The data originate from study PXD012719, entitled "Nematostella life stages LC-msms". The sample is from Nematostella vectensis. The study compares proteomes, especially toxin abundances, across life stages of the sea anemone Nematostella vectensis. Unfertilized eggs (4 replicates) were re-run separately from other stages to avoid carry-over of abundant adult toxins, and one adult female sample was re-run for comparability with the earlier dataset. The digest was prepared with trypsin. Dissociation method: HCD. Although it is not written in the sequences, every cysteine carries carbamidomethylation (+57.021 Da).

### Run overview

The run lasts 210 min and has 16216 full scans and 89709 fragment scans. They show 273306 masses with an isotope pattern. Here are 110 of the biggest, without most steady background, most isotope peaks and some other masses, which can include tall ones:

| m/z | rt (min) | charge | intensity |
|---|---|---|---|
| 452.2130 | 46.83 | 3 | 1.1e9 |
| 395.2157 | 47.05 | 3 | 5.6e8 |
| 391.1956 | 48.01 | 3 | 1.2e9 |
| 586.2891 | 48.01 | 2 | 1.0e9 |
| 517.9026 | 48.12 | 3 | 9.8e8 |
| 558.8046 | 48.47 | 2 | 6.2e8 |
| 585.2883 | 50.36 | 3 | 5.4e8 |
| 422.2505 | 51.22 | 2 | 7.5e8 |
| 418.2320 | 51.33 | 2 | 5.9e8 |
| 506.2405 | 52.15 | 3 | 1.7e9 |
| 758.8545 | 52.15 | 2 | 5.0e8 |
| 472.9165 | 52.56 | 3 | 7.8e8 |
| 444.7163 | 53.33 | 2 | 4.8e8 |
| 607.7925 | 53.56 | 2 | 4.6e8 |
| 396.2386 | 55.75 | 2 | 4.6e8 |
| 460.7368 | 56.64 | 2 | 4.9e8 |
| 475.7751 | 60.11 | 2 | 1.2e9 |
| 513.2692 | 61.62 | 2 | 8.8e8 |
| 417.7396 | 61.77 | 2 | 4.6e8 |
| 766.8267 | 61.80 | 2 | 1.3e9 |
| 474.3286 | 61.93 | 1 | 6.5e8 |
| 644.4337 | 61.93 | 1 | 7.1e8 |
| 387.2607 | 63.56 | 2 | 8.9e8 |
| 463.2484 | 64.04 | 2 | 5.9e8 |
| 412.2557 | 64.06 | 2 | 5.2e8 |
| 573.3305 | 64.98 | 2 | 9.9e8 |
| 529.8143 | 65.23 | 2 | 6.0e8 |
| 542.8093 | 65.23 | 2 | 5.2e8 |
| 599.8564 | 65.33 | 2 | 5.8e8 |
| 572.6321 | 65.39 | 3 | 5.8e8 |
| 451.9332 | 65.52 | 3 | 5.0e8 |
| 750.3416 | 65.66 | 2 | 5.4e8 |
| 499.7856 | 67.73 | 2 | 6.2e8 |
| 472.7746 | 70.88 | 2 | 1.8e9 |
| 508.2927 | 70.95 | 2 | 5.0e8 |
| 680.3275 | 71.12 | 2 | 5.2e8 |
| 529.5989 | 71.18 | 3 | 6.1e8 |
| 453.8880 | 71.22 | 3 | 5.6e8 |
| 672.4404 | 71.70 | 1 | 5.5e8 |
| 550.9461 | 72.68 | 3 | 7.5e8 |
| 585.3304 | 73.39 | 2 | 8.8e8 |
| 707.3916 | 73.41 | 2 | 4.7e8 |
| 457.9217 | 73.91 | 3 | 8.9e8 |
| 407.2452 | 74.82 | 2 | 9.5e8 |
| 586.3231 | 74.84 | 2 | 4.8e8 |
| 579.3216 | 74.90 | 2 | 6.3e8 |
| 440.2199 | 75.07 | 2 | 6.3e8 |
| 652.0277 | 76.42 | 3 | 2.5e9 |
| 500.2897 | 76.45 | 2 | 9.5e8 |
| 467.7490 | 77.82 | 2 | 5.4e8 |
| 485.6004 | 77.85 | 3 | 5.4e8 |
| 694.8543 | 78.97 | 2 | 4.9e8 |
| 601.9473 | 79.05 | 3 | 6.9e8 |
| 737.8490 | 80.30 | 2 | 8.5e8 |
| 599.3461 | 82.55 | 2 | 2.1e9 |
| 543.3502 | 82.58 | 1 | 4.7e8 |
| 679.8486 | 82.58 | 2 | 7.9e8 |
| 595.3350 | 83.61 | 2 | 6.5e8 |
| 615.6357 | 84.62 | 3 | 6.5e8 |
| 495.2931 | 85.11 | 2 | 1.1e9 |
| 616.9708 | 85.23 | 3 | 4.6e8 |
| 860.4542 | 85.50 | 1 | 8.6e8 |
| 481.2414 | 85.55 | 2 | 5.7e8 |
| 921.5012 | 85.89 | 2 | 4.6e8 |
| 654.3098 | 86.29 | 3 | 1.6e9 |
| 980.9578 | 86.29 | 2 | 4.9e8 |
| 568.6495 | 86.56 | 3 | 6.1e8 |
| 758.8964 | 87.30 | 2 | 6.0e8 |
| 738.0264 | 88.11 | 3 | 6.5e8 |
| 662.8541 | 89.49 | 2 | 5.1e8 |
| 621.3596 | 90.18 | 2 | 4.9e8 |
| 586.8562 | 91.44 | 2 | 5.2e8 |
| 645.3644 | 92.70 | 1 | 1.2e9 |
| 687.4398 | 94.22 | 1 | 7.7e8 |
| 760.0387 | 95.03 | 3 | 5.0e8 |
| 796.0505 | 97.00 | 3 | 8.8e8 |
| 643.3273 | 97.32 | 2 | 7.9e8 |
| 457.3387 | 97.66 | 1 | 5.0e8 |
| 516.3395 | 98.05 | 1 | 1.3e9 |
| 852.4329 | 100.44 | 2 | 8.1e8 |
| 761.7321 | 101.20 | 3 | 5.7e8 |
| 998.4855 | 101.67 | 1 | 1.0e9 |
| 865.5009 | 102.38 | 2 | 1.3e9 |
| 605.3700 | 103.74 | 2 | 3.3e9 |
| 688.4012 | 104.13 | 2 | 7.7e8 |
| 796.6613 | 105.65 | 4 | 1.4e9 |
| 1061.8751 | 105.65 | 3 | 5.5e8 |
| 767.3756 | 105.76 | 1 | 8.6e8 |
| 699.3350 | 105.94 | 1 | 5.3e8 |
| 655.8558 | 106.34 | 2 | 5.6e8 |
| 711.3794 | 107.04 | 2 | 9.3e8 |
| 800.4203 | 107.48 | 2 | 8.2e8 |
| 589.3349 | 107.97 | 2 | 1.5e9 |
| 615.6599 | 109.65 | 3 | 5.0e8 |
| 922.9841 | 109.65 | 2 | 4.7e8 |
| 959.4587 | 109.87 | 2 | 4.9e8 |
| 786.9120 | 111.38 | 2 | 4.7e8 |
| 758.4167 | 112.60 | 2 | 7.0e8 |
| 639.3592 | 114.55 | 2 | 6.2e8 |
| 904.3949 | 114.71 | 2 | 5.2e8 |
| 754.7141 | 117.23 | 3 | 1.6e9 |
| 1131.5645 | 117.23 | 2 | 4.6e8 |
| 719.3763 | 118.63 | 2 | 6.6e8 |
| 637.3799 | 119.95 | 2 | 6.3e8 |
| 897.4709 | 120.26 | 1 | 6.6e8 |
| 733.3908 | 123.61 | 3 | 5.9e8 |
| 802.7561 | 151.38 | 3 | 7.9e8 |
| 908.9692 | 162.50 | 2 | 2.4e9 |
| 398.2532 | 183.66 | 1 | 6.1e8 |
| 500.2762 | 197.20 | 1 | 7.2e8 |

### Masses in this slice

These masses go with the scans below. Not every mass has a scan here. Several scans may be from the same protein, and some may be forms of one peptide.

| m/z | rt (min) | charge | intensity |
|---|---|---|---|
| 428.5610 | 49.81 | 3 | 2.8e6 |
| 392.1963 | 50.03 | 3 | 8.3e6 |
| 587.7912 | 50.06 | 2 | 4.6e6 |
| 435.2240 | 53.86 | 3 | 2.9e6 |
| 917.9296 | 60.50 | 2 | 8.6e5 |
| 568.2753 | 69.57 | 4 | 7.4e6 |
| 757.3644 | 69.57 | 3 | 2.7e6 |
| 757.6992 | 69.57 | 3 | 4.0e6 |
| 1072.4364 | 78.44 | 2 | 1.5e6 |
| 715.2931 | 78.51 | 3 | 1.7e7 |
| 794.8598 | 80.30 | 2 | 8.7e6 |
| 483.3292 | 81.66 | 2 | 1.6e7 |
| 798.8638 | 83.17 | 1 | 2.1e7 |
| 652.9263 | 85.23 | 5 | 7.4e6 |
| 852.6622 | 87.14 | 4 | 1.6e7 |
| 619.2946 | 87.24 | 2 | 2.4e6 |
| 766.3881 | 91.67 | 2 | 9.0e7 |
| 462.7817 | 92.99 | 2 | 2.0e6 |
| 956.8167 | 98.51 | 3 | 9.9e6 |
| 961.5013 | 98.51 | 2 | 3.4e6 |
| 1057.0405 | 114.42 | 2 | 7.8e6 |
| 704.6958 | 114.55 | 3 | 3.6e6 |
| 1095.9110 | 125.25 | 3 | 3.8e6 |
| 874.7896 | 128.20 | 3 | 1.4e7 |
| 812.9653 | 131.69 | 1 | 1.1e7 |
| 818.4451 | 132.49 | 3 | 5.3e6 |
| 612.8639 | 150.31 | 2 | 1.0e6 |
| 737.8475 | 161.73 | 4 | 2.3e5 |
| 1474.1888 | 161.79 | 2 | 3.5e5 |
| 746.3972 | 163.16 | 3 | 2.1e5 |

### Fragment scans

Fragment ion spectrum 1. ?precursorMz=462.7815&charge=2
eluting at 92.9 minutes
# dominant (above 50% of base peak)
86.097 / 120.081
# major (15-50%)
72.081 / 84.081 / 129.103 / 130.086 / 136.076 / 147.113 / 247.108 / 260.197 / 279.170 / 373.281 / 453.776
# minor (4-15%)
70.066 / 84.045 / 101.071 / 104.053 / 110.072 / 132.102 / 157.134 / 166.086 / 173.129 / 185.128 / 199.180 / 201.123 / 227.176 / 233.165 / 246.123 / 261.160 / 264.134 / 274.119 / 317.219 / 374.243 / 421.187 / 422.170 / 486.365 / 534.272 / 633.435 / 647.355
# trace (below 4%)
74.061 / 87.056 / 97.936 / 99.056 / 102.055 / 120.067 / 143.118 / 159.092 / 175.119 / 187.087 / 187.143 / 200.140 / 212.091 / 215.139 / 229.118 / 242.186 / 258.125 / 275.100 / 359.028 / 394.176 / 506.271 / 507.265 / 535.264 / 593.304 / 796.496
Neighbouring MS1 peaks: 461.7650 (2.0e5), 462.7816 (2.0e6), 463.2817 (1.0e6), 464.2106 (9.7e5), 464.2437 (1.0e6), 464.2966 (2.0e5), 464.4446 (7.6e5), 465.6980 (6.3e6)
Potential peptides: {"QYFILLK": 0.99}
From: Uncharacterized protein (NEMVEDRAFT_v1g78945, A7RES5)
Marked peaks: imm(Q-NH3) = 84.045; imm(K-NH3) = 84.081; imm(L/I) = 86.097; a1 = 101.071; imm(F) = 120.081; y1-H2O = 129.103; y1-NH3 = 130.086; imm(Y) = 136.076; y1 = 147.113; internal IL-CO = 199.180; internal IL = 227.176; internal FI-CO = 233.165; y2-H2O = 242.186; y2 = 260.197; internal FI = 261.160; a2 = 264.134; b2-H2O = 274.119; b2-NH3 = 275.100; y5(2+) = 317.219; y3 = 373.281; internal FIL = 374.243; b3-H2O = 421.187; b3-NH3 = 422.170; parent-H2O(2+) = 453.776; y4 = 486.365; b4-H2O = 534.272; y5 = 633.435; b5-H2O = 647.355; y6 = 796.496

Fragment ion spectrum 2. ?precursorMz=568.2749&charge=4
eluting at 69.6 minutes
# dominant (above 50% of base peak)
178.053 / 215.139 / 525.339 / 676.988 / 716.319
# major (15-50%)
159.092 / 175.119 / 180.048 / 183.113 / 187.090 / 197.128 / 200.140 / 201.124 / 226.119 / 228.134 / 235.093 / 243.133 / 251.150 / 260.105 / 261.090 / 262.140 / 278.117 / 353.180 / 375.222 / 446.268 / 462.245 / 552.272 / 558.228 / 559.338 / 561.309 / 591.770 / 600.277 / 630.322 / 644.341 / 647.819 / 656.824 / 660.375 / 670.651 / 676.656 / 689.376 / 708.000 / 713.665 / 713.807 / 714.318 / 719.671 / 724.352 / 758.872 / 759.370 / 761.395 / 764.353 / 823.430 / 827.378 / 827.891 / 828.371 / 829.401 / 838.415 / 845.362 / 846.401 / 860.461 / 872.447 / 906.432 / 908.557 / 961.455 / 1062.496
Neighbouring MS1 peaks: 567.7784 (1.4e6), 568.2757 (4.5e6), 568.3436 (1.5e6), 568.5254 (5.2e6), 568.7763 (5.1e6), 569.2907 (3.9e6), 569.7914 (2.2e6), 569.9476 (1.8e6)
Potential peptides: {"LESELDRDIHTDDEVQLDK": 0.99}
From: Uncharacterized protein (NEMVEDRAFT_v1g78945, A7RES5)
Marked peaks: a2 = 215.139; b2 = 243.133; y2 = 262.140; y3 = 375.222; y10-NH3(2+) = 591.770; y10(2+) = 600.277; y11-H2O(2+) = 647.819; y11(2+) = 656.824; y17(3+) = 676.656; y17(3+) isotope = 676.988; y18(3+) = 719.671; y7-NH3 = 829.401; y15(2+) = 906.432; y8 = 961.455; y9 = 1062.496

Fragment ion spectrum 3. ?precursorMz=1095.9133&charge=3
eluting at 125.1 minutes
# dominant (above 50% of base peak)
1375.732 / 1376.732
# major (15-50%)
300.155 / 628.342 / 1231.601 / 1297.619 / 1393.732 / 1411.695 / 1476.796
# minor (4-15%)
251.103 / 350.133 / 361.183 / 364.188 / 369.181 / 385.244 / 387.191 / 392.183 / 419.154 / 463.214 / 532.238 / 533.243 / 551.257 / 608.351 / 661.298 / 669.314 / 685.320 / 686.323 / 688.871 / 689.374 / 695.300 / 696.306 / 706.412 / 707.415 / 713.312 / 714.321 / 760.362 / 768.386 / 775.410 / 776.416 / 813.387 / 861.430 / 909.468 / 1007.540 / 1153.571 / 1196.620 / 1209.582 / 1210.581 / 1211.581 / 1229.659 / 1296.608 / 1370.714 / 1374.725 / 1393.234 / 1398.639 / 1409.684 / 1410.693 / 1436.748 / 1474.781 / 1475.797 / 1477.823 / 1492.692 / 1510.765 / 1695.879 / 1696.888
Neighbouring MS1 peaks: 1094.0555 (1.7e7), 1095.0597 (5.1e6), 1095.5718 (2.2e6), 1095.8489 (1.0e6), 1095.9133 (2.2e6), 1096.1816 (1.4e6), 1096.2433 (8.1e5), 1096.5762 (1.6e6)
Potential peptides: {"LADISPSIAEDLKEAVYVSYLPTKEEYIK at M+1": 0.60}
From: phosphoethanolamine N-methyltransferase (NEMVEDRAFT_v1g245654, A7SJF3), if the peptide is right
Marked peaks: b3 = 300.155; y8 = 1007.540; y11 = 1370.714; y24(2+) = 1393.234; y24(2+) isotope = 1393.732; y25(2+) = 1436.748

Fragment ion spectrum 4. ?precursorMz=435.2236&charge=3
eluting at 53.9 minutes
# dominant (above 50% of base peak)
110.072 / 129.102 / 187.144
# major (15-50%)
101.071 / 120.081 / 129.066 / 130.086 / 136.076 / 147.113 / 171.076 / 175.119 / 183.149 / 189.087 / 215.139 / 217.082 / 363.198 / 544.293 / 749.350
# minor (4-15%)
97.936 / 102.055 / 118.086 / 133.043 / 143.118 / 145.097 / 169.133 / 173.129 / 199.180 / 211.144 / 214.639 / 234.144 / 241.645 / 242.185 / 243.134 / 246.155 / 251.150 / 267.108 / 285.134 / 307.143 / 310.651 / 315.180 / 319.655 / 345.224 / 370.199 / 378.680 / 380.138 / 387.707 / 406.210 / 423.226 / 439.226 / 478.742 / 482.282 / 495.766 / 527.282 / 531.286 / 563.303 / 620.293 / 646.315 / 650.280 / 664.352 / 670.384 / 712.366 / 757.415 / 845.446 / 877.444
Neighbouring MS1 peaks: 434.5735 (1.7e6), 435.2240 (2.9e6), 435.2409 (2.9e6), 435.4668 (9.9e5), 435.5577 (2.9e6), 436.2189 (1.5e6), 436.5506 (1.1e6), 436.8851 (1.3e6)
Potential peptides: {"TDPLKVEDVCK": 0.99}
From: phosphoethanolamine N-methyltransferase (NEMVEDRAFT_v1g245654, A7SJF3)
Marked peaks: imm(E) = 102.055; y1-H2O = 129.102; y1-NH3 = 130.086; imm(C(cam)) = 133.043; y1 = 147.113; a2 = 189.087; b2 = 217.082; y2 = 307.143; y9(3+) = 363.198; y3 = 406.210; y7(2+) = 439.226; y8(2+) = 495.766; y9(2+) = 544.293; y5 = 650.280; y6 = 749.350; y7 = 877.444

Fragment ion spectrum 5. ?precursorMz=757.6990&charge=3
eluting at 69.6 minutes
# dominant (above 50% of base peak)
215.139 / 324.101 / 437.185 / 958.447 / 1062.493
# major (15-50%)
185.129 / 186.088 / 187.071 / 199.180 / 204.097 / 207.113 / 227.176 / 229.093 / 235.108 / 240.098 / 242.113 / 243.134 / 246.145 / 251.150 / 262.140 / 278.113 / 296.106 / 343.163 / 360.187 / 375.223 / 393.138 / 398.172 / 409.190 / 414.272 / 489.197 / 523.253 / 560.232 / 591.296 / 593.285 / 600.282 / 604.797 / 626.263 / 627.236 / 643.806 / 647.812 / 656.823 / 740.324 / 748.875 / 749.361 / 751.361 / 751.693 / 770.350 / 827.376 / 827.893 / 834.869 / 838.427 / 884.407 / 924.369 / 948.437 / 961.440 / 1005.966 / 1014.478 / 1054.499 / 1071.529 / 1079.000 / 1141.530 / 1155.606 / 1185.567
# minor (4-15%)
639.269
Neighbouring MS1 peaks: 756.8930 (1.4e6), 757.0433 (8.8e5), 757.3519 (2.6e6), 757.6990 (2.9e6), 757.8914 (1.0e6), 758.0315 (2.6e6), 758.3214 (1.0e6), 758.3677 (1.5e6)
Potential peptides: {"LESELDRDIHTDDEVQLDK at M+1": 0.99}
From: Uncharacterized protein (NEMVEDRAFT_v1g78945, A7RES5)
Marked peaks: a2 = 215.139; b2 = 243.134; y2 = 262.140; y3 = 375.223; y10(2+) = 600.282; b10(2+) = 604.797; y11-H2O(2+) = 647.812; y11(2+) = 656.823; parent-H2O(3+) = 751.361; parent-NH3(3+) = 751.693; b13(2+) = 770.350; b14(2+) = 834.869; b15(2+) = 884.407; b16(2+) = 948.437; b8 = 958.447; y8 = 961.440; y17-NH3(2+) = 1005.966; y17(2+) = 1014.478; b9-NH3 = 1054.499; y9 = 1062.493; b9 = 1071.529; y18(2+) = 1079.000

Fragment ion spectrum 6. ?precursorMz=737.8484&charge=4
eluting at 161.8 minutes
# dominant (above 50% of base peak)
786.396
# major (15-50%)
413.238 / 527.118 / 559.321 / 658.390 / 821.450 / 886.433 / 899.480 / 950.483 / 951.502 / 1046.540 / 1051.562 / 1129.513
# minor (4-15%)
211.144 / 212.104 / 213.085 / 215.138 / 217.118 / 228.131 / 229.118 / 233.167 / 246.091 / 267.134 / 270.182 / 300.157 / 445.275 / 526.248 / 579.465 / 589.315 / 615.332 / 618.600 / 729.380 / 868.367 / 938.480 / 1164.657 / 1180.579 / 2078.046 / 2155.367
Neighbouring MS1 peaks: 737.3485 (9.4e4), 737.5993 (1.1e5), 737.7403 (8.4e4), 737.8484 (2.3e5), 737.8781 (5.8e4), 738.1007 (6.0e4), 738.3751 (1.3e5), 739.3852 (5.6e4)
Potential peptides: {"GVLACLDGYMNIAMEQTEEYVNGQLK at M+2": 0.85}
From: U6 snRNA-associated Sm-like protein LSm6 (NEMVEDRAFT_v1g193817, A7SUU3)
Marked peaks: b3 = 270.182; y4 = 445.275; y5 = 559.321; y6 = 658.390; b8 = 786.396; y7 = 821.450; y8 = 950.483; y10 = 1180.579

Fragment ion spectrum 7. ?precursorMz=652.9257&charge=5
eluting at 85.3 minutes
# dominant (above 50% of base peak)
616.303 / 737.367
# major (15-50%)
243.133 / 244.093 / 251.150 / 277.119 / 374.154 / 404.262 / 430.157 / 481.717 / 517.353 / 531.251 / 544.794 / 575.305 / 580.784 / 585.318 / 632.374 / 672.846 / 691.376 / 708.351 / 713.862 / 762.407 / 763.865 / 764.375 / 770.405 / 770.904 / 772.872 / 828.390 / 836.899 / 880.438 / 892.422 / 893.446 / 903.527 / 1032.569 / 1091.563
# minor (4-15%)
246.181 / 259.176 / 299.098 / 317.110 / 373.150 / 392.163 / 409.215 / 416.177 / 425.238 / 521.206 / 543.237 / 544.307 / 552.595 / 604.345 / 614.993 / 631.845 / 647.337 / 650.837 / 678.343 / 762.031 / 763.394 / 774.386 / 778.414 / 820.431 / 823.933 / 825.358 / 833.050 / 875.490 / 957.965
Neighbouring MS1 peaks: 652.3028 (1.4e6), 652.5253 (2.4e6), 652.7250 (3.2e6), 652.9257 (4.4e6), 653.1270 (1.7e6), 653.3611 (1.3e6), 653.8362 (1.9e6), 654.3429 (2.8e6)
Potential peptides: {"HLAANTGCHVVALELQEDMHESAIDLTKR at M+2": 0.99}
From: phosphoethanolamine N-methyltransferase (NEMVEDRAFT_v1g245654, A7SJF3)
Marked peaks: internal LE = 243.133; b2 = 251.150; y4(2+) = 259.176; y3 = 404.262; b9(2+) = 481.717; b10(2+) = 531.251; b11(2+) = 580.784; y10(2+) = 585.318; b12(2+) = 616.303; y5 = 632.374; y11(2+) = 650.837; b13(2+) = 672.846; y12(2+) = 708.351; b14(2+) = 737.367; y13-H2O(2+) = 763.865; y13(2+) = 772.872; y14-NH3(2+) = 828.390; y14(2+) = 836.899; y15(2+) = 893.446; y8 = 903.527; y16(2+) = 957.965; y9 = 1032.569

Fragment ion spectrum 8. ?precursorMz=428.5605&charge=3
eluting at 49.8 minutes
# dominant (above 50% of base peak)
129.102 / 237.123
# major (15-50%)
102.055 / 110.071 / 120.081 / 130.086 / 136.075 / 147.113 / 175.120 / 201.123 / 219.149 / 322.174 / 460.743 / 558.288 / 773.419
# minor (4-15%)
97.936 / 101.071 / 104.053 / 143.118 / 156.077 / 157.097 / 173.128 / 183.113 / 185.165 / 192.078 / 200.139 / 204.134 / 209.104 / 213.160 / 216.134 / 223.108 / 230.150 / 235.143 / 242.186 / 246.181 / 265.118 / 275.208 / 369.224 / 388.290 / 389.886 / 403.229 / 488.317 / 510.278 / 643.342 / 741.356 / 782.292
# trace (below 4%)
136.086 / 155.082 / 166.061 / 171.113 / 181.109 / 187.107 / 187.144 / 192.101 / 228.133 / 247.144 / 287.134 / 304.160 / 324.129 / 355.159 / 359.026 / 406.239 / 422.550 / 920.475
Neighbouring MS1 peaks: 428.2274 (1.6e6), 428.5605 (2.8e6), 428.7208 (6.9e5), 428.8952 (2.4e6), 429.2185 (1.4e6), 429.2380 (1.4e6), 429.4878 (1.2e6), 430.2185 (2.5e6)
Potential peptides: {"TYVFSKPQEGK": 0.99}
From: Ubiquitin-ribosomal protein eS31 fusion protein (NEMVEDRAFT_v1g159364, A7RJ25)
Marked peaks: imm(Q) = 101.071; imm(E) = 102.055; imm(F) = 120.081; y1-H2O = 129.102; y1-NH3 = 130.086; imm(Y) = 136.075; y1 = 147.113; y2-NH3 = 187.107; y2 = 204.134; a2 = 237.123; b2 = 265.118; internal PQE = 355.159; parent-H2O(3+) = 422.550; y8(2+) = 460.743; y9(2+) = 510.278; y5 = 558.288; y7 = 773.419; y8 = 920.475

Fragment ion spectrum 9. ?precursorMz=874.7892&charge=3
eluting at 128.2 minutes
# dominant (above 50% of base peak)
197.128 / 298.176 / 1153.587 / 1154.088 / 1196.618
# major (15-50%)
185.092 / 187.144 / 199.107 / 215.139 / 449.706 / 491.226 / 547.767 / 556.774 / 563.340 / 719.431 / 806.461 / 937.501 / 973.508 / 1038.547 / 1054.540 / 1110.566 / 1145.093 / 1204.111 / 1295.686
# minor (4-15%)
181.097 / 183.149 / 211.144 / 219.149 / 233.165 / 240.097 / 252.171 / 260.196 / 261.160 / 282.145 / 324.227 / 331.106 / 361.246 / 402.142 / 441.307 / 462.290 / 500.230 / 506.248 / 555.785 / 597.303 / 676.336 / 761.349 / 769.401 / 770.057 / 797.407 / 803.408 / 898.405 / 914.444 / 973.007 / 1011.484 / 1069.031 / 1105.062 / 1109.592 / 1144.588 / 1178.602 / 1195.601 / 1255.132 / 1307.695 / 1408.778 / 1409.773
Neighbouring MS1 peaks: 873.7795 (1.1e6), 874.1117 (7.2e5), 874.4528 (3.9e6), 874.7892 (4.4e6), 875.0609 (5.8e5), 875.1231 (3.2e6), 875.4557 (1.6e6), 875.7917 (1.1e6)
Potential peptides: no peptide assigned

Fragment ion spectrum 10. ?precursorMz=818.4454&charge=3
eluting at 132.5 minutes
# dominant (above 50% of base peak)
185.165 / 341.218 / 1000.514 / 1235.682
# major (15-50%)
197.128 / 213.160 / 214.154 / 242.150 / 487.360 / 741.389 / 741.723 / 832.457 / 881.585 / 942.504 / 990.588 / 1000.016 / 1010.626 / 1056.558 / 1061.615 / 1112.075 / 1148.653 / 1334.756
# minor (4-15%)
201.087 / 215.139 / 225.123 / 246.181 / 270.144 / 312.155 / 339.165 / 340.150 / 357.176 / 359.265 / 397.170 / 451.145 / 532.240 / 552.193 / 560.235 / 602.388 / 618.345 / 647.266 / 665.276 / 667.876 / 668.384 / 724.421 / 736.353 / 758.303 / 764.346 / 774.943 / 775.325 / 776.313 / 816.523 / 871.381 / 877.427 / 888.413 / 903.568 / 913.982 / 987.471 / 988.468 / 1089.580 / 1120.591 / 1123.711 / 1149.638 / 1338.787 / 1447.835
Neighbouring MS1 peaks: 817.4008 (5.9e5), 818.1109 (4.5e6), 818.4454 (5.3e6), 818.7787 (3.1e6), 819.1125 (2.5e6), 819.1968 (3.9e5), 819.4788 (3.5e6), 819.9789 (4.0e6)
Potential peptides: {"VIQLDGYDTLVSSASSTLDKLVK at M+1": 0.99}
From: VWFA domain-containing protein (NEMVEDRAFT_v1g202566, A7RV23)
Marked peaks: a2 = 185.165; internal TL-H2O = 197.128; b2 = 213.160; internal IQ-CO = 214.154; internal TL = 215.139; internal IQ = 242.150; y2 = 246.181; b3 = 341.218; internal QLD = 357.176; y3 = 359.265; internal DGYD = 451.145; y4 = 487.360; y5 = 602.388; y12(2+) = 618.345; y13(2+) = 667.876; y14(2+) = 724.421; y15(2+) = 774.943; y7 = 816.523; y16(2+) = 832.457; y17(2+) = 913.982; y18(2+) = 942.504; b9-H2O = 987.471; b9-NH3 = 988.468; y9 = 990.588; y19(2+) = 1000.016; y19(2+) isotope = 1000.514; y20(2+) = 1056.558; y10 = 1061.615; y21-NH3(2+) = 1112.075; y21(2+) = 1120.591; y11 = 1148.653; y12 = 1235.682; y13 = 1334.756; y14 = 1447.835

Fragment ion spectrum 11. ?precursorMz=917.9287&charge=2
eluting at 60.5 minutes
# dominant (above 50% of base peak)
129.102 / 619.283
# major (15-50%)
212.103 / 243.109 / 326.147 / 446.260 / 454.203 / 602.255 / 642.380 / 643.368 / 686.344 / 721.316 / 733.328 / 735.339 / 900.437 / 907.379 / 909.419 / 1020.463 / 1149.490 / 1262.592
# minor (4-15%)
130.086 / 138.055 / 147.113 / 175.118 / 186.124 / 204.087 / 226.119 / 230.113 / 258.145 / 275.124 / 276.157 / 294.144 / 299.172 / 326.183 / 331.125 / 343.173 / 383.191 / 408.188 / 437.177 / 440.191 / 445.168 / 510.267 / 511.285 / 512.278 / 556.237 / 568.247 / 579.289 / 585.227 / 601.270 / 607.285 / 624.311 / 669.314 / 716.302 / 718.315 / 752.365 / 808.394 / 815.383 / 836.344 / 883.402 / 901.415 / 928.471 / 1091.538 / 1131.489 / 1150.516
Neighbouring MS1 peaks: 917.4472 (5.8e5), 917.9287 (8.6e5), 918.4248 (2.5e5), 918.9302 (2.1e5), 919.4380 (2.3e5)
Potential peptides: {"SDQNKLEIADCDGIEK": 0.99}
From: Uncharacterized protein (NEMVEDRAFT_v1g78945, A7RES5)
Marked peaks: y1-H2O = 129.102; y1-NH3 = 130.086; y1 = 147.113; y2-H2O = 258.145; y2 = 276.157; b3 = 331.125; b4 = 445.168; y4 = 446.260; b5-NH3 = 556.237; b6-NH3 = 669.314; b6 = 686.344; y6 = 721.316; b7 = 815.383; y7 = 836.344; y8 = 907.379; parent-NH3(2+) = 909.419; b8 = 928.471; y9 = 1020.463; y10-H2O = 1131.489; y11 = 1262.592

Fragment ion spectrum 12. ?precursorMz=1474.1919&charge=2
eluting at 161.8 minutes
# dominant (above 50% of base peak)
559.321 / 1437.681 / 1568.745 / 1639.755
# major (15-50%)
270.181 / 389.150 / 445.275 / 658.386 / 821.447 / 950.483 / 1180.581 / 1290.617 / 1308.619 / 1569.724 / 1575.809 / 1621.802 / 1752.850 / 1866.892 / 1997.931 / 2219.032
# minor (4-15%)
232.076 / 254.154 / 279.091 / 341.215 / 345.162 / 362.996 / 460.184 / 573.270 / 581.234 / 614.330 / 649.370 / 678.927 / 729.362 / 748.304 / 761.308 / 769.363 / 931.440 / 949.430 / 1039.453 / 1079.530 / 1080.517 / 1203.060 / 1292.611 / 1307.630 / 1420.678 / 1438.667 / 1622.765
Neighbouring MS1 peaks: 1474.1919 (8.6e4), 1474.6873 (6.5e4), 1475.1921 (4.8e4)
Potential peptides: {"GVLACLDGYMNIAMEQTEEYVNGQLK at M+1": 0.99}
From: U6 snRNA-associated Sm-like protein LSm6 (NEMVEDRAFT_v1g193817, A7SUU3)
Marked peaks: internal AC = 232.076; b3 = 270.181; b4 = 341.215; internal CLD = 389.150; y4 = 445.275; internal ACLD = 460.184; y5 = 559.321; b6 = 614.330; y6 = 658.386; b7 = 729.362; y7 = 821.447; b9-H2O = 931.440; b9 = 949.430; y8 = 950.483; y9 = 1079.530; y10 = 1180.581; y11-H2O = 1290.617; b12 = 1307.630; y11 = 1308.619; y12-NH3 = 1420.678; y12 = 1437.681; y13 = 1568.745; y14-NH3 = 1622.765; y14 = 1639.755; y15 = 1752.850; y16 = 1866.892; y17 = 1997.931

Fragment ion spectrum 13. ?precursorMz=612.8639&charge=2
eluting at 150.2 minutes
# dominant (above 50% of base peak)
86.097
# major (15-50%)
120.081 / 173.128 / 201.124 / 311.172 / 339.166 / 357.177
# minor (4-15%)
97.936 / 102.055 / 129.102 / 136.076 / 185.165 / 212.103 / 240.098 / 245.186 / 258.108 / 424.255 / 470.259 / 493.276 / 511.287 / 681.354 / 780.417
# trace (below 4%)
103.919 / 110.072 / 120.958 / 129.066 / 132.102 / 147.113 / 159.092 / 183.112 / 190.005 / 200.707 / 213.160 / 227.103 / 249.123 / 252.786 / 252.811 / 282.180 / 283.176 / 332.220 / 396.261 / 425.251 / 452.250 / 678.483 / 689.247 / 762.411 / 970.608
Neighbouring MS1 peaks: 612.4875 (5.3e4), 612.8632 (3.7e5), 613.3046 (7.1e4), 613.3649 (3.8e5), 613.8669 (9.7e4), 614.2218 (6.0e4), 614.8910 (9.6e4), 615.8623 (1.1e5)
Potential peptides: {"EQVIPNVISLL": 0.99}
From: Uncharacterized protein (NEMVEDRAFT_v1g78945, A7RES5)
Marked peaks: imm(L/I) = 86.097; a1 = 102.055; y1 = 132.102; internal IS-CO = 173.128; internal IS-H2O = 183.112; internal VI-CO = 185.165; internal IS = 201.124; internal PN = 212.103; internal VI = 213.160; b2-H2O = 240.098; y2 = 245.186; b2 = 258.108; internal PNV = 311.172; y3 = 332.220; b3-H2O = 339.166; b3 = 357.177; internal VIPN = 424.255; b4-H2O = 452.250; b4 = 470.259; internal PNVIS = 511.287; b6 = 681.354; b7-H2O = 762.411; b7 = 780.417

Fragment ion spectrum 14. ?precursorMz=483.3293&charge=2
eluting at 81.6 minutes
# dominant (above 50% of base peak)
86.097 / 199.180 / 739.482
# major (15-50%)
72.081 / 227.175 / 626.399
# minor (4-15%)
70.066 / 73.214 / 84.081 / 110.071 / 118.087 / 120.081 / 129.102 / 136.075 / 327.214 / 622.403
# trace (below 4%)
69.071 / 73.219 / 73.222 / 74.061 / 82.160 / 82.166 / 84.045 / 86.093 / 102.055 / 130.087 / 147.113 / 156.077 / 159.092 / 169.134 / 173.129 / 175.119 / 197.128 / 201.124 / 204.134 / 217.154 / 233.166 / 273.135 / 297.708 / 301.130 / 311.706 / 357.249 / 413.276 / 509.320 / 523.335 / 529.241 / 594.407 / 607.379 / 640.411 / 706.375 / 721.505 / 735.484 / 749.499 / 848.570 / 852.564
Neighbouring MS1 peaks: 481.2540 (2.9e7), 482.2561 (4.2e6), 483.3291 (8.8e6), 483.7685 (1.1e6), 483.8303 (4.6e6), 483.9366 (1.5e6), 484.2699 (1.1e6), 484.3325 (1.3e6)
Potential peptides: {"LIIGRPVVV": 0.99}
From: U6 snRNA-associated Sm-like protein LSm6 (NEMVEDRAFT_v1g193817, A7SUU3)
Marked peaks: imm(P) = 70.066; imm(V) = 72.081; imm(L/I) = 86.097; y1 = 118.087; internal PV-CO = 169.134; internal PV = 197.128; a2 = 199.180; y2 = 217.154; b2 = 227.175; internal IGR = 327.214; y4 = 413.276; y6 = 626.399; a7 = 721.505; y7 = 739.482; b7 = 749.499; b8 = 848.570; y8 = 852.564

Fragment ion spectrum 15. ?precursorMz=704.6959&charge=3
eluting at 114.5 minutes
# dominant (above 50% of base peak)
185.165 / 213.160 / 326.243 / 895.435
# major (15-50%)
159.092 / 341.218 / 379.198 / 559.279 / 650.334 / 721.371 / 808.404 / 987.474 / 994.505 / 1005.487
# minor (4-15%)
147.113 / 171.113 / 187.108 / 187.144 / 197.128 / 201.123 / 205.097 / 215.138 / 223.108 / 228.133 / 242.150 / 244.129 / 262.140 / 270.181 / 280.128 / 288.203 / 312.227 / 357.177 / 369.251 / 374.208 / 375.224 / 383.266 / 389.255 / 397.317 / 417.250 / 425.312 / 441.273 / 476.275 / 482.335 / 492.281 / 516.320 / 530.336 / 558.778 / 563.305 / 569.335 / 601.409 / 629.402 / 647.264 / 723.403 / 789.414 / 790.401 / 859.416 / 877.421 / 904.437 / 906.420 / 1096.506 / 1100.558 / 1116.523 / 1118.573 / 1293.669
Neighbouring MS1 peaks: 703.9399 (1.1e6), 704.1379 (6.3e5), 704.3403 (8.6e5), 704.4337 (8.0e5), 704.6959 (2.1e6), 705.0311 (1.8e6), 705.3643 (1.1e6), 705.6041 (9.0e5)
Potential peptides: {"VIQLDGYDTLVSSASSTLDK": 0.99}
From: VWFA domain-containing protein (NEMVEDRAFT_v1g202566, A7RV23)
Marked peaks: y1 = 147.113; a2 = 185.165; internal VS = 187.108; internal TL-CO = 187.144; internal TL-H2O = 197.128; b2 = 213.160; internal TL = 215.138; internal IQ = 242.150; y2-H2O = 244.129; y2 = 262.140; b3 = 341.218; internal QLD = 357.177; y3 = 375.224; y4 = 476.275; y5 = 563.305; y6 = 650.334; y7 = 721.371; b7 = 789.414; y8-H2O = 790.401; y8 = 808.404; y9-H2O = 877.421; y9 = 895.435; b8 = 904.437; b9-H2O = 987.474; y10 = 994.505; b9 = 1005.487; b10-H2O = 1100.558; b10 = 1118.573

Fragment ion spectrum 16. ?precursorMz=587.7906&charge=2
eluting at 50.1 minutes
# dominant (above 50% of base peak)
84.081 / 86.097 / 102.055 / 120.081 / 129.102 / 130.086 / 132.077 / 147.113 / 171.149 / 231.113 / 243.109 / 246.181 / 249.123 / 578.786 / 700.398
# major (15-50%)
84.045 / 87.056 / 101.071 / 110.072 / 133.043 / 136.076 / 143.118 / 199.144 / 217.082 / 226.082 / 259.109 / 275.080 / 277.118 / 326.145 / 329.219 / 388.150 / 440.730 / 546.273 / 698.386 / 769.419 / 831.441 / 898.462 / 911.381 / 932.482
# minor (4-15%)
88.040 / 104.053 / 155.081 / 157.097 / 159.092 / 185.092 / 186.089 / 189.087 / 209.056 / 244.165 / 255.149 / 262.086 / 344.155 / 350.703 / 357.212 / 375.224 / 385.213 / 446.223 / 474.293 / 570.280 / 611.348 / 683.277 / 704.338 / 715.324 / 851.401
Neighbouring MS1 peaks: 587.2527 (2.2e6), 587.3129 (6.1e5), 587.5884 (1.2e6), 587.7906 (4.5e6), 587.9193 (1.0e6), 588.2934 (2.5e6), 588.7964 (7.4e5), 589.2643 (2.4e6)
Potential peptides: {"EFEASHVEVK": 0.99}
From: BolA-like protein 2 (NEMVEDRAFT_v1g237640, A7T105)
Marked peaks: imm(E-H2O) = 84.045; imm(K-NH3) = 84.081; a1 = 102.055; imm(H) = 110.072; imm(F) = 120.081; y1-H2O = 129.102; y1-NH3 = 130.086; y1 = 147.113; y2 = 246.181; a2 = 249.123; b2-H2O = 259.109; b2 = 277.118; y3-H2O = 357.212; y3 = 375.224; y7(2+) = 385.213; b3-H2O = 388.150; y8-H2O(2+) = 440.730; y4 = 474.293; parent-H2O(2+) = 578.786; y5 = 611.348; b6-H2O = 683.277; y6 = 698.386; y7 = 769.419; y8 = 898.462; b8-H2O = 911.381

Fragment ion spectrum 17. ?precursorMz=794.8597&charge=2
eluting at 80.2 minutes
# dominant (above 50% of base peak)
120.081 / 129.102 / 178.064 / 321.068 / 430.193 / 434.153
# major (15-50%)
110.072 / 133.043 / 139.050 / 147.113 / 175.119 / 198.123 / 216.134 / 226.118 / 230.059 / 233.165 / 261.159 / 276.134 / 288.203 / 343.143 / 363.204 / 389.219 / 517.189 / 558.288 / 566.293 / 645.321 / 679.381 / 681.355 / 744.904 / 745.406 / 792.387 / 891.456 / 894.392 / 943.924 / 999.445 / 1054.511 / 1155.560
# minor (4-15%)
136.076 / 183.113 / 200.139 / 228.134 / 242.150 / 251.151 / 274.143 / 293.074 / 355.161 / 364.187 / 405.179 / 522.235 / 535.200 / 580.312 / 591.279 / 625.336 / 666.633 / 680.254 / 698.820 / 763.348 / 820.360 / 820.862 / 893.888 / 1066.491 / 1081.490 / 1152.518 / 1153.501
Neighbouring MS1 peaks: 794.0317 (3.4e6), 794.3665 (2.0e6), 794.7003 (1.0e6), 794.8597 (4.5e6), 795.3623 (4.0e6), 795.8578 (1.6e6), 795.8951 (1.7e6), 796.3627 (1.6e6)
Potential peptides: {"CCLTYVFSKPQEG": 0.99}
From: Ubiquitin-ribosomal protein eS31 fusion protein (NEMVEDRAFT_v1g159364, A7RJ25)
Marked peaks: imm(F) = 120.081; a1 = 133.043; imm(Y) = 136.076; a2 = 293.074; b2 = 321.068; internal PQE = 355.161; internal FSK = 363.204; internal TYV = 364.187; y4 = 430.193; b3 = 434.153; b4-H2O = 517.189; b4 = 535.200; y5 = 558.288; y6 = 645.321; b5-H2O = 680.254; y7 = 792.387; y8 = 891.456; y9 = 1054.511; y10 = 1155.560

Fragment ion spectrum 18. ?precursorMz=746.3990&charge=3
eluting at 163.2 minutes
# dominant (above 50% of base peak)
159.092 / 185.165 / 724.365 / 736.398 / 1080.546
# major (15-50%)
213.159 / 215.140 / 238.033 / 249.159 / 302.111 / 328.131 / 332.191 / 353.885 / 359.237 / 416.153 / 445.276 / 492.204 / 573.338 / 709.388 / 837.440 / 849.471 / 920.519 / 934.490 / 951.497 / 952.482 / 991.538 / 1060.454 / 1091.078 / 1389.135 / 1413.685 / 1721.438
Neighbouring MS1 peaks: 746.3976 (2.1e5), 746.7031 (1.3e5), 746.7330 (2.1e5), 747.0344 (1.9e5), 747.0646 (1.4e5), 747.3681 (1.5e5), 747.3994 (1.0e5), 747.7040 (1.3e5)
Potential peptides: {"VINDATIVSIMCALYQLGQK": 0.90}
From: Uncharacterized protein (NEMVEDRAFT_v1g78945, A7RES5)
Marked peaks: a2 = 185.165; b2 = 213.159; internal TI = 215.140; y3 = 332.191; y4 = 445.276; y5 = 573.338; b7-H2O = 709.388; y6 = 736.398; y8 = 920.519; y9 = 1080.546

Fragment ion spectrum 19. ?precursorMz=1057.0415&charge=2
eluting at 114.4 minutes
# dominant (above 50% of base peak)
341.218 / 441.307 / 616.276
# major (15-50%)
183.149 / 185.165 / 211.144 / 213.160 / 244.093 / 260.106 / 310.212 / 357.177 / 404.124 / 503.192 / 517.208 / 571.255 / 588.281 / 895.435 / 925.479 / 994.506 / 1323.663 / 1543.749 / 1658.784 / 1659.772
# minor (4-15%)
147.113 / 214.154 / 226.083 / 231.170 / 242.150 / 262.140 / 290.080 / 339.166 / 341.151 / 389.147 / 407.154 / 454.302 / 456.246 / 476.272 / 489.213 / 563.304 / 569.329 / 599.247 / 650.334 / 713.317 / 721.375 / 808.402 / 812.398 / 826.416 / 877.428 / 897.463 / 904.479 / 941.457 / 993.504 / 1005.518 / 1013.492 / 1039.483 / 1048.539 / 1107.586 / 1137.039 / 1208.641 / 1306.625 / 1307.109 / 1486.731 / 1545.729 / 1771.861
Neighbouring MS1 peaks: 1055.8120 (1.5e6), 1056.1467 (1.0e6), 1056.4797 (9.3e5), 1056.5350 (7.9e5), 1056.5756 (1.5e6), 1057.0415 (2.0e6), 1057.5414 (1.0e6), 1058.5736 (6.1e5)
Potential peptides: {"VIQLDGYDTLVSSASSTLDK at M+1": 0.99}
From: VWFA domain-containing protein (NEMVEDRAFT_v1g202566, A7RV23)
Marked peaks: y1 = 147.113; a2 = 185.165; b2 = 213.160; y2 = 262.140; b3 = 341.218; internal QLD = 357.177; b4 = 454.302; y4 = 476.272; y5 = 563.304; b5 = 569.329; y6 = 650.334; y7 = 721.375; y8 = 808.402; y9-H2O = 877.428; y9 = 895.435; y18-H2O(2+) = 941.457; y10 = 994.506; y11 = 1107.586; y12 = 1208.641; y13 = 1323.663; y14 = 1486.731; y15 = 1543.749; y16 = 1658.784; y17 = 1771.861

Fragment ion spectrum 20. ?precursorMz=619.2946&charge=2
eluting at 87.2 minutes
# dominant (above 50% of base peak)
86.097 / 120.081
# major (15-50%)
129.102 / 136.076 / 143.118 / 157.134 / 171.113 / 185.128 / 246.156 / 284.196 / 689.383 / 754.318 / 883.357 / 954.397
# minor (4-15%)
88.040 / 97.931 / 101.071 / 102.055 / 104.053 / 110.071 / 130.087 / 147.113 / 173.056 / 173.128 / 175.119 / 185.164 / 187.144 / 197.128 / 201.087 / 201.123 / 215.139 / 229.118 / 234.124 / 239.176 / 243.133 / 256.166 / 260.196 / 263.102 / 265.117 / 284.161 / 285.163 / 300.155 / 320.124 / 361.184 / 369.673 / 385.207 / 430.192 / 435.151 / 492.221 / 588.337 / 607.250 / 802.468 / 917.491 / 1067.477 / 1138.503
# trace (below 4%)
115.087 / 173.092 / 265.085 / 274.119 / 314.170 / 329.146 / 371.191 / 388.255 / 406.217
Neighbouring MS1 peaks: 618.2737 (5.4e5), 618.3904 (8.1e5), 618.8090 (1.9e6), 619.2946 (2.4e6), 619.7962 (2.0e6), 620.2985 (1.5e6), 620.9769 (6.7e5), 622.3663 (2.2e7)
Potential peptides: {"VALAEFDMDAR": 0.90}
From: VWFA domain-containing protein (NEMVEDRAFT_v1g202566, A7RV23)
Marked peaks: imm(L/I) = 86.097; imm(D) = 88.040; imm(E) = 102.055; imm(M) = 104.053; imm(F) = 120.081; a2 = 143.118; internal AL-CO = 157.134; b2 = 171.113; internal AE-CO = 173.092; y1 = 175.119; internal AL = 185.128; internal AE = 201.087; y2 = 246.156; internal ALA = 256.166; internal FD = 263.102; b3 = 284.196; internal LAE = 314.170; y3 = 361.184; internal ALAE = 385.207; y4 = 492.221; y5 = 607.250; y6 = 754.318; y7 = 883.357; y8 = 954.397; y9 = 1067.477; y10 = 1138.503

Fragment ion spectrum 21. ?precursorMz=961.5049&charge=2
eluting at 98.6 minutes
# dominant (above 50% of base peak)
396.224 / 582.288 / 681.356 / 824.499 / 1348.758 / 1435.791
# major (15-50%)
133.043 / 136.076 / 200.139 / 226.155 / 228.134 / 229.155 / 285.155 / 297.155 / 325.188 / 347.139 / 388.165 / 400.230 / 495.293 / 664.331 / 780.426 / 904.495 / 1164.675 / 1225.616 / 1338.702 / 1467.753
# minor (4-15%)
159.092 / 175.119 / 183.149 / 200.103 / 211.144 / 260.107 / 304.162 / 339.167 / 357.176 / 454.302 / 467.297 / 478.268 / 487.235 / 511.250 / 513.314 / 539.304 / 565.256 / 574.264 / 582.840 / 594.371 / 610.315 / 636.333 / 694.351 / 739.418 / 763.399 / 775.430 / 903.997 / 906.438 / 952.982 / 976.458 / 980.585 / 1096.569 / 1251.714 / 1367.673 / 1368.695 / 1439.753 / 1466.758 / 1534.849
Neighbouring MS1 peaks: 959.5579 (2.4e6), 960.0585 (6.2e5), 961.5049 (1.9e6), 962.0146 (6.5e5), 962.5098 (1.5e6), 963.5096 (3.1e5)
Potential peptides: {"NLCVSPSPSGVPITLPGAR": 0.90}
From: Uncharacterized protein (NEMVEDRAFT_v1g197457, A7RI46)
Marked peaks: imm(C(cam)) = 133.043; y1 = 175.119; a2 = 200.139; b2 = 228.134; internal CVS = 347.139; b3 = 388.165; y4 = 400.230; b4 = 487.235; y5 = 513.314; b5 = 574.264; y12(2+) = 582.840; y8 = 824.499; y18(2+) = 904.495; y10 = 980.585; y12 = 1164.675; y13 = 1251.714; y14 = 1348.758; y15 = 1435.791; y16 = 1534.849

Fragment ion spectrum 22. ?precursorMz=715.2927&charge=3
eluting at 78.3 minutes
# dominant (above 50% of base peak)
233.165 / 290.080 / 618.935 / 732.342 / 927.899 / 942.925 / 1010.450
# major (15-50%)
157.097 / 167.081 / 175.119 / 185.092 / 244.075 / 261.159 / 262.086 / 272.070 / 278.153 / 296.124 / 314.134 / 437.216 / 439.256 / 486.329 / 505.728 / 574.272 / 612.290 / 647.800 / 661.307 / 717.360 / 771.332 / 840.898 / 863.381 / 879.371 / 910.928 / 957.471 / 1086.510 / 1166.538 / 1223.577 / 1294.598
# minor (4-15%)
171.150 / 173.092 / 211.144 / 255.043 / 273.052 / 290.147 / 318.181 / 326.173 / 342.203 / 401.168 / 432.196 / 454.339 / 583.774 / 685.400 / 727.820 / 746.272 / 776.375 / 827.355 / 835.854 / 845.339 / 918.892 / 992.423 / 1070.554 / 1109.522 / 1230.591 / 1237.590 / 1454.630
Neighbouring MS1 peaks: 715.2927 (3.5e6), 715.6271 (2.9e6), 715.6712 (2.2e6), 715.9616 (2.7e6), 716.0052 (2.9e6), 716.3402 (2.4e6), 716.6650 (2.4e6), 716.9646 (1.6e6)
Potential peptides: {"ECPSESCGAGVFMASHFDR": 0.99}
From: Ubiquitin-ribosomal protein eS31 fusion protein (NEMVEDRAFT_v1g159364, A7RJ25)
Marked peaks: internal GV = 157.097; internal PS-H2O = 167.081; y1 = 175.119; internal PS = 185.092; a2 = 262.086; b2-H2O = 272.070; b2 = 290.080; y2 = 290.147; internal PSE-H2O = 296.124; internal PSE = 314.134; internal PSES = 401.168; y7(2+) = 432.196; y3 = 437.216; y8(2+) = 505.728; y4 = 574.272; y10(2+) = 583.774; y17(3+) = 618.935; y12(2+) = 647.800; y5 = 661.307; y13(2+) = 727.820; y6 = 732.342; y14(2+) = 771.332; y15(2+) = 835.854; y7 = 863.381; y16(2+) = 879.371; y17-H2O(2+) = 918.892; y17(2+) = 927.899; y8 = 1010.450; y9 = 1109.522; y10 = 1166.538; y11 = 1237.590; y12 = 1294.598; y13 = 1454.630

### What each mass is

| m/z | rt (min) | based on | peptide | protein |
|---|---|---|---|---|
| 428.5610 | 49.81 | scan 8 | TYVFSKPQEGK | Ubiquitin-ribosomal protein eS31 fusion protein (A7RJ25) |
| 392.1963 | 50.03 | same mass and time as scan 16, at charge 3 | EFEASHVEVK | BolA-like protein 2 (A7T105) |
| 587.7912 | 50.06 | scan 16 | EFEASHVEVK | BolA-like protein 2 (A7T105) |
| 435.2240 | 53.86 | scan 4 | TDPLKVEDVCK | phosphoethanolamine N-methyltransferase (A7SJF3) |
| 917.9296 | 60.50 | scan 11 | SDQNKLEIADCDGIEK | Uncharacterized protein (A7RES5) |
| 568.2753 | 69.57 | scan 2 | LESELDRDIHTDDEVQLDK | Uncharacterized protein (A7RES5) |
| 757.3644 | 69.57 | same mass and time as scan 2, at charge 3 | LESELDRDIHTDDEVQLDK | Uncharacterized protein (A7RES5) |
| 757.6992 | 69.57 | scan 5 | LESELDRDIHTDDEVQLDK at M+1 | Uncharacterized protein (A7RES5) |
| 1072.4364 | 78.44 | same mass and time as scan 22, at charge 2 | ECPSESCGAGVFMASHFDR | Ubiquitin-ribosomal protein eS31 fusion protein (A7RJ25) |
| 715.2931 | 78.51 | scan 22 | ECPSESCGAGVFMASHFDR | Ubiquitin-ribosomal protein eS31 fusion protein (A7RJ25) |
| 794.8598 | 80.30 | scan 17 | CCLTYVFSKPQEG | Ubiquitin-ribosomal protein eS31 fusion protein (A7RJ25) |
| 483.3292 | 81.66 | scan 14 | LIIGRPVVV | U6 snRNA-associated Sm-like protein LSm6 (A7SUU3) |
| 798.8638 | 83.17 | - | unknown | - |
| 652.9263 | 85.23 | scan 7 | HLAANTGCHVVALELQEDMHESAIDLTKR at M+2 | phosphoethanolamine N-methyltransferase (A7SJF3) |
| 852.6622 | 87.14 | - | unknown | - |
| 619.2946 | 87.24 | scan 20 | VALAEFDMDAR | VWFA domain-containing protein (A7RV23) |
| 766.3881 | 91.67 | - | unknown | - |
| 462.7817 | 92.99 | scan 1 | QYFILLK | Uncharacterized protein (A7RES5) |
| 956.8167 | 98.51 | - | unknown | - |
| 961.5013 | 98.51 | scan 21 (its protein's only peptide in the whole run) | NLCVSPSPSGVPITLPGAR | Uncharacterized protein (A7RI46) (rests on one peptide) |
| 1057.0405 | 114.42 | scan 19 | VIQLDGYDTLVSSASSTLDK at M+1 | VWFA domain-containing protein (A7RV23) |
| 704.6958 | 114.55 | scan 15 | VIQLDGYDTLVSSASSTLDK | VWFA domain-containing protein (A7RV23) |
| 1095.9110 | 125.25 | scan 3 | LADISPSIAEDLKEAVYVSYLPTKEEYIK at M+1 (uncertain) | phosphoethanolamine N-methyltransferase (A7SJF3), if the peptide is right |
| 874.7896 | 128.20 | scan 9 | unknown | - |
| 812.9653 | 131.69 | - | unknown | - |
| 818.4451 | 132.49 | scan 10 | VIQLDGYDTLVSSASSTLDKLVK at M+1 | VWFA domain-containing protein (A7RV23) |
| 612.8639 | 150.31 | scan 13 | EQVIPNVISLL | Uncharacterized protein (A7RES5) |
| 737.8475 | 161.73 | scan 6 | GVLACLDGYMNIAMEQTEEYVNGQLK at M+2 | U6 snRNA-associated Sm-like protein LSm6 (A7SUU3) |
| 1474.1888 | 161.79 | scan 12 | GVLACLDGYMNIAMEQTEEYVNGQLK at M+1 | U6 snRNA-associated Sm-like protein LSm6 (A7SUU3) |
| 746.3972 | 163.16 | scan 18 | VINDATIVSIMCALYQLGQK | Uncharacterized protein (A7RES5) |

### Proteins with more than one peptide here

- Scans 1, 2, 5, 11, 13 and 18: 5 peptides of Uncharacterized protein (NEMVEDRAFT_v1g78945, A7RES5). These scans cover residues 77-92, 221-239, 317-323, 359-369 and 419-438 of its 476 residues.
- Scans 4 and 7: 2 peptides of phosphoethanolamine N-methyltransferase (NEMVEDRAFT_v1g245654, A7SJF3). These scans cover residues 33-43 and 83-111 of its 278 residues. Scan 3 may belong here too.
- Scans 6, 12 and 14: 2 peptides of U6 snRNA-associated Sm-like protein LSm6 (NEMVEDRAFT_v1g193817, A7SUU3). These scans cover residues 13-21 and 31-56 of its 80 residues.
- Scans 8, 17 and 22: 3 peptides of Ubiquitin-ribosomal protein eS31 fusion protein (NEMVEDRAFT_v1g159364, A7RJ25). These scans cover residues 120-138 and 144-157 of its 157 residues.
- Scans 10, 15, 19 and 20: 3 peptides of VWFA domain-containing protein (NEMVEDRAFT_v1g202566, A7RV23). These scans cover residues 237-247 and 415-437 of its 442 residues.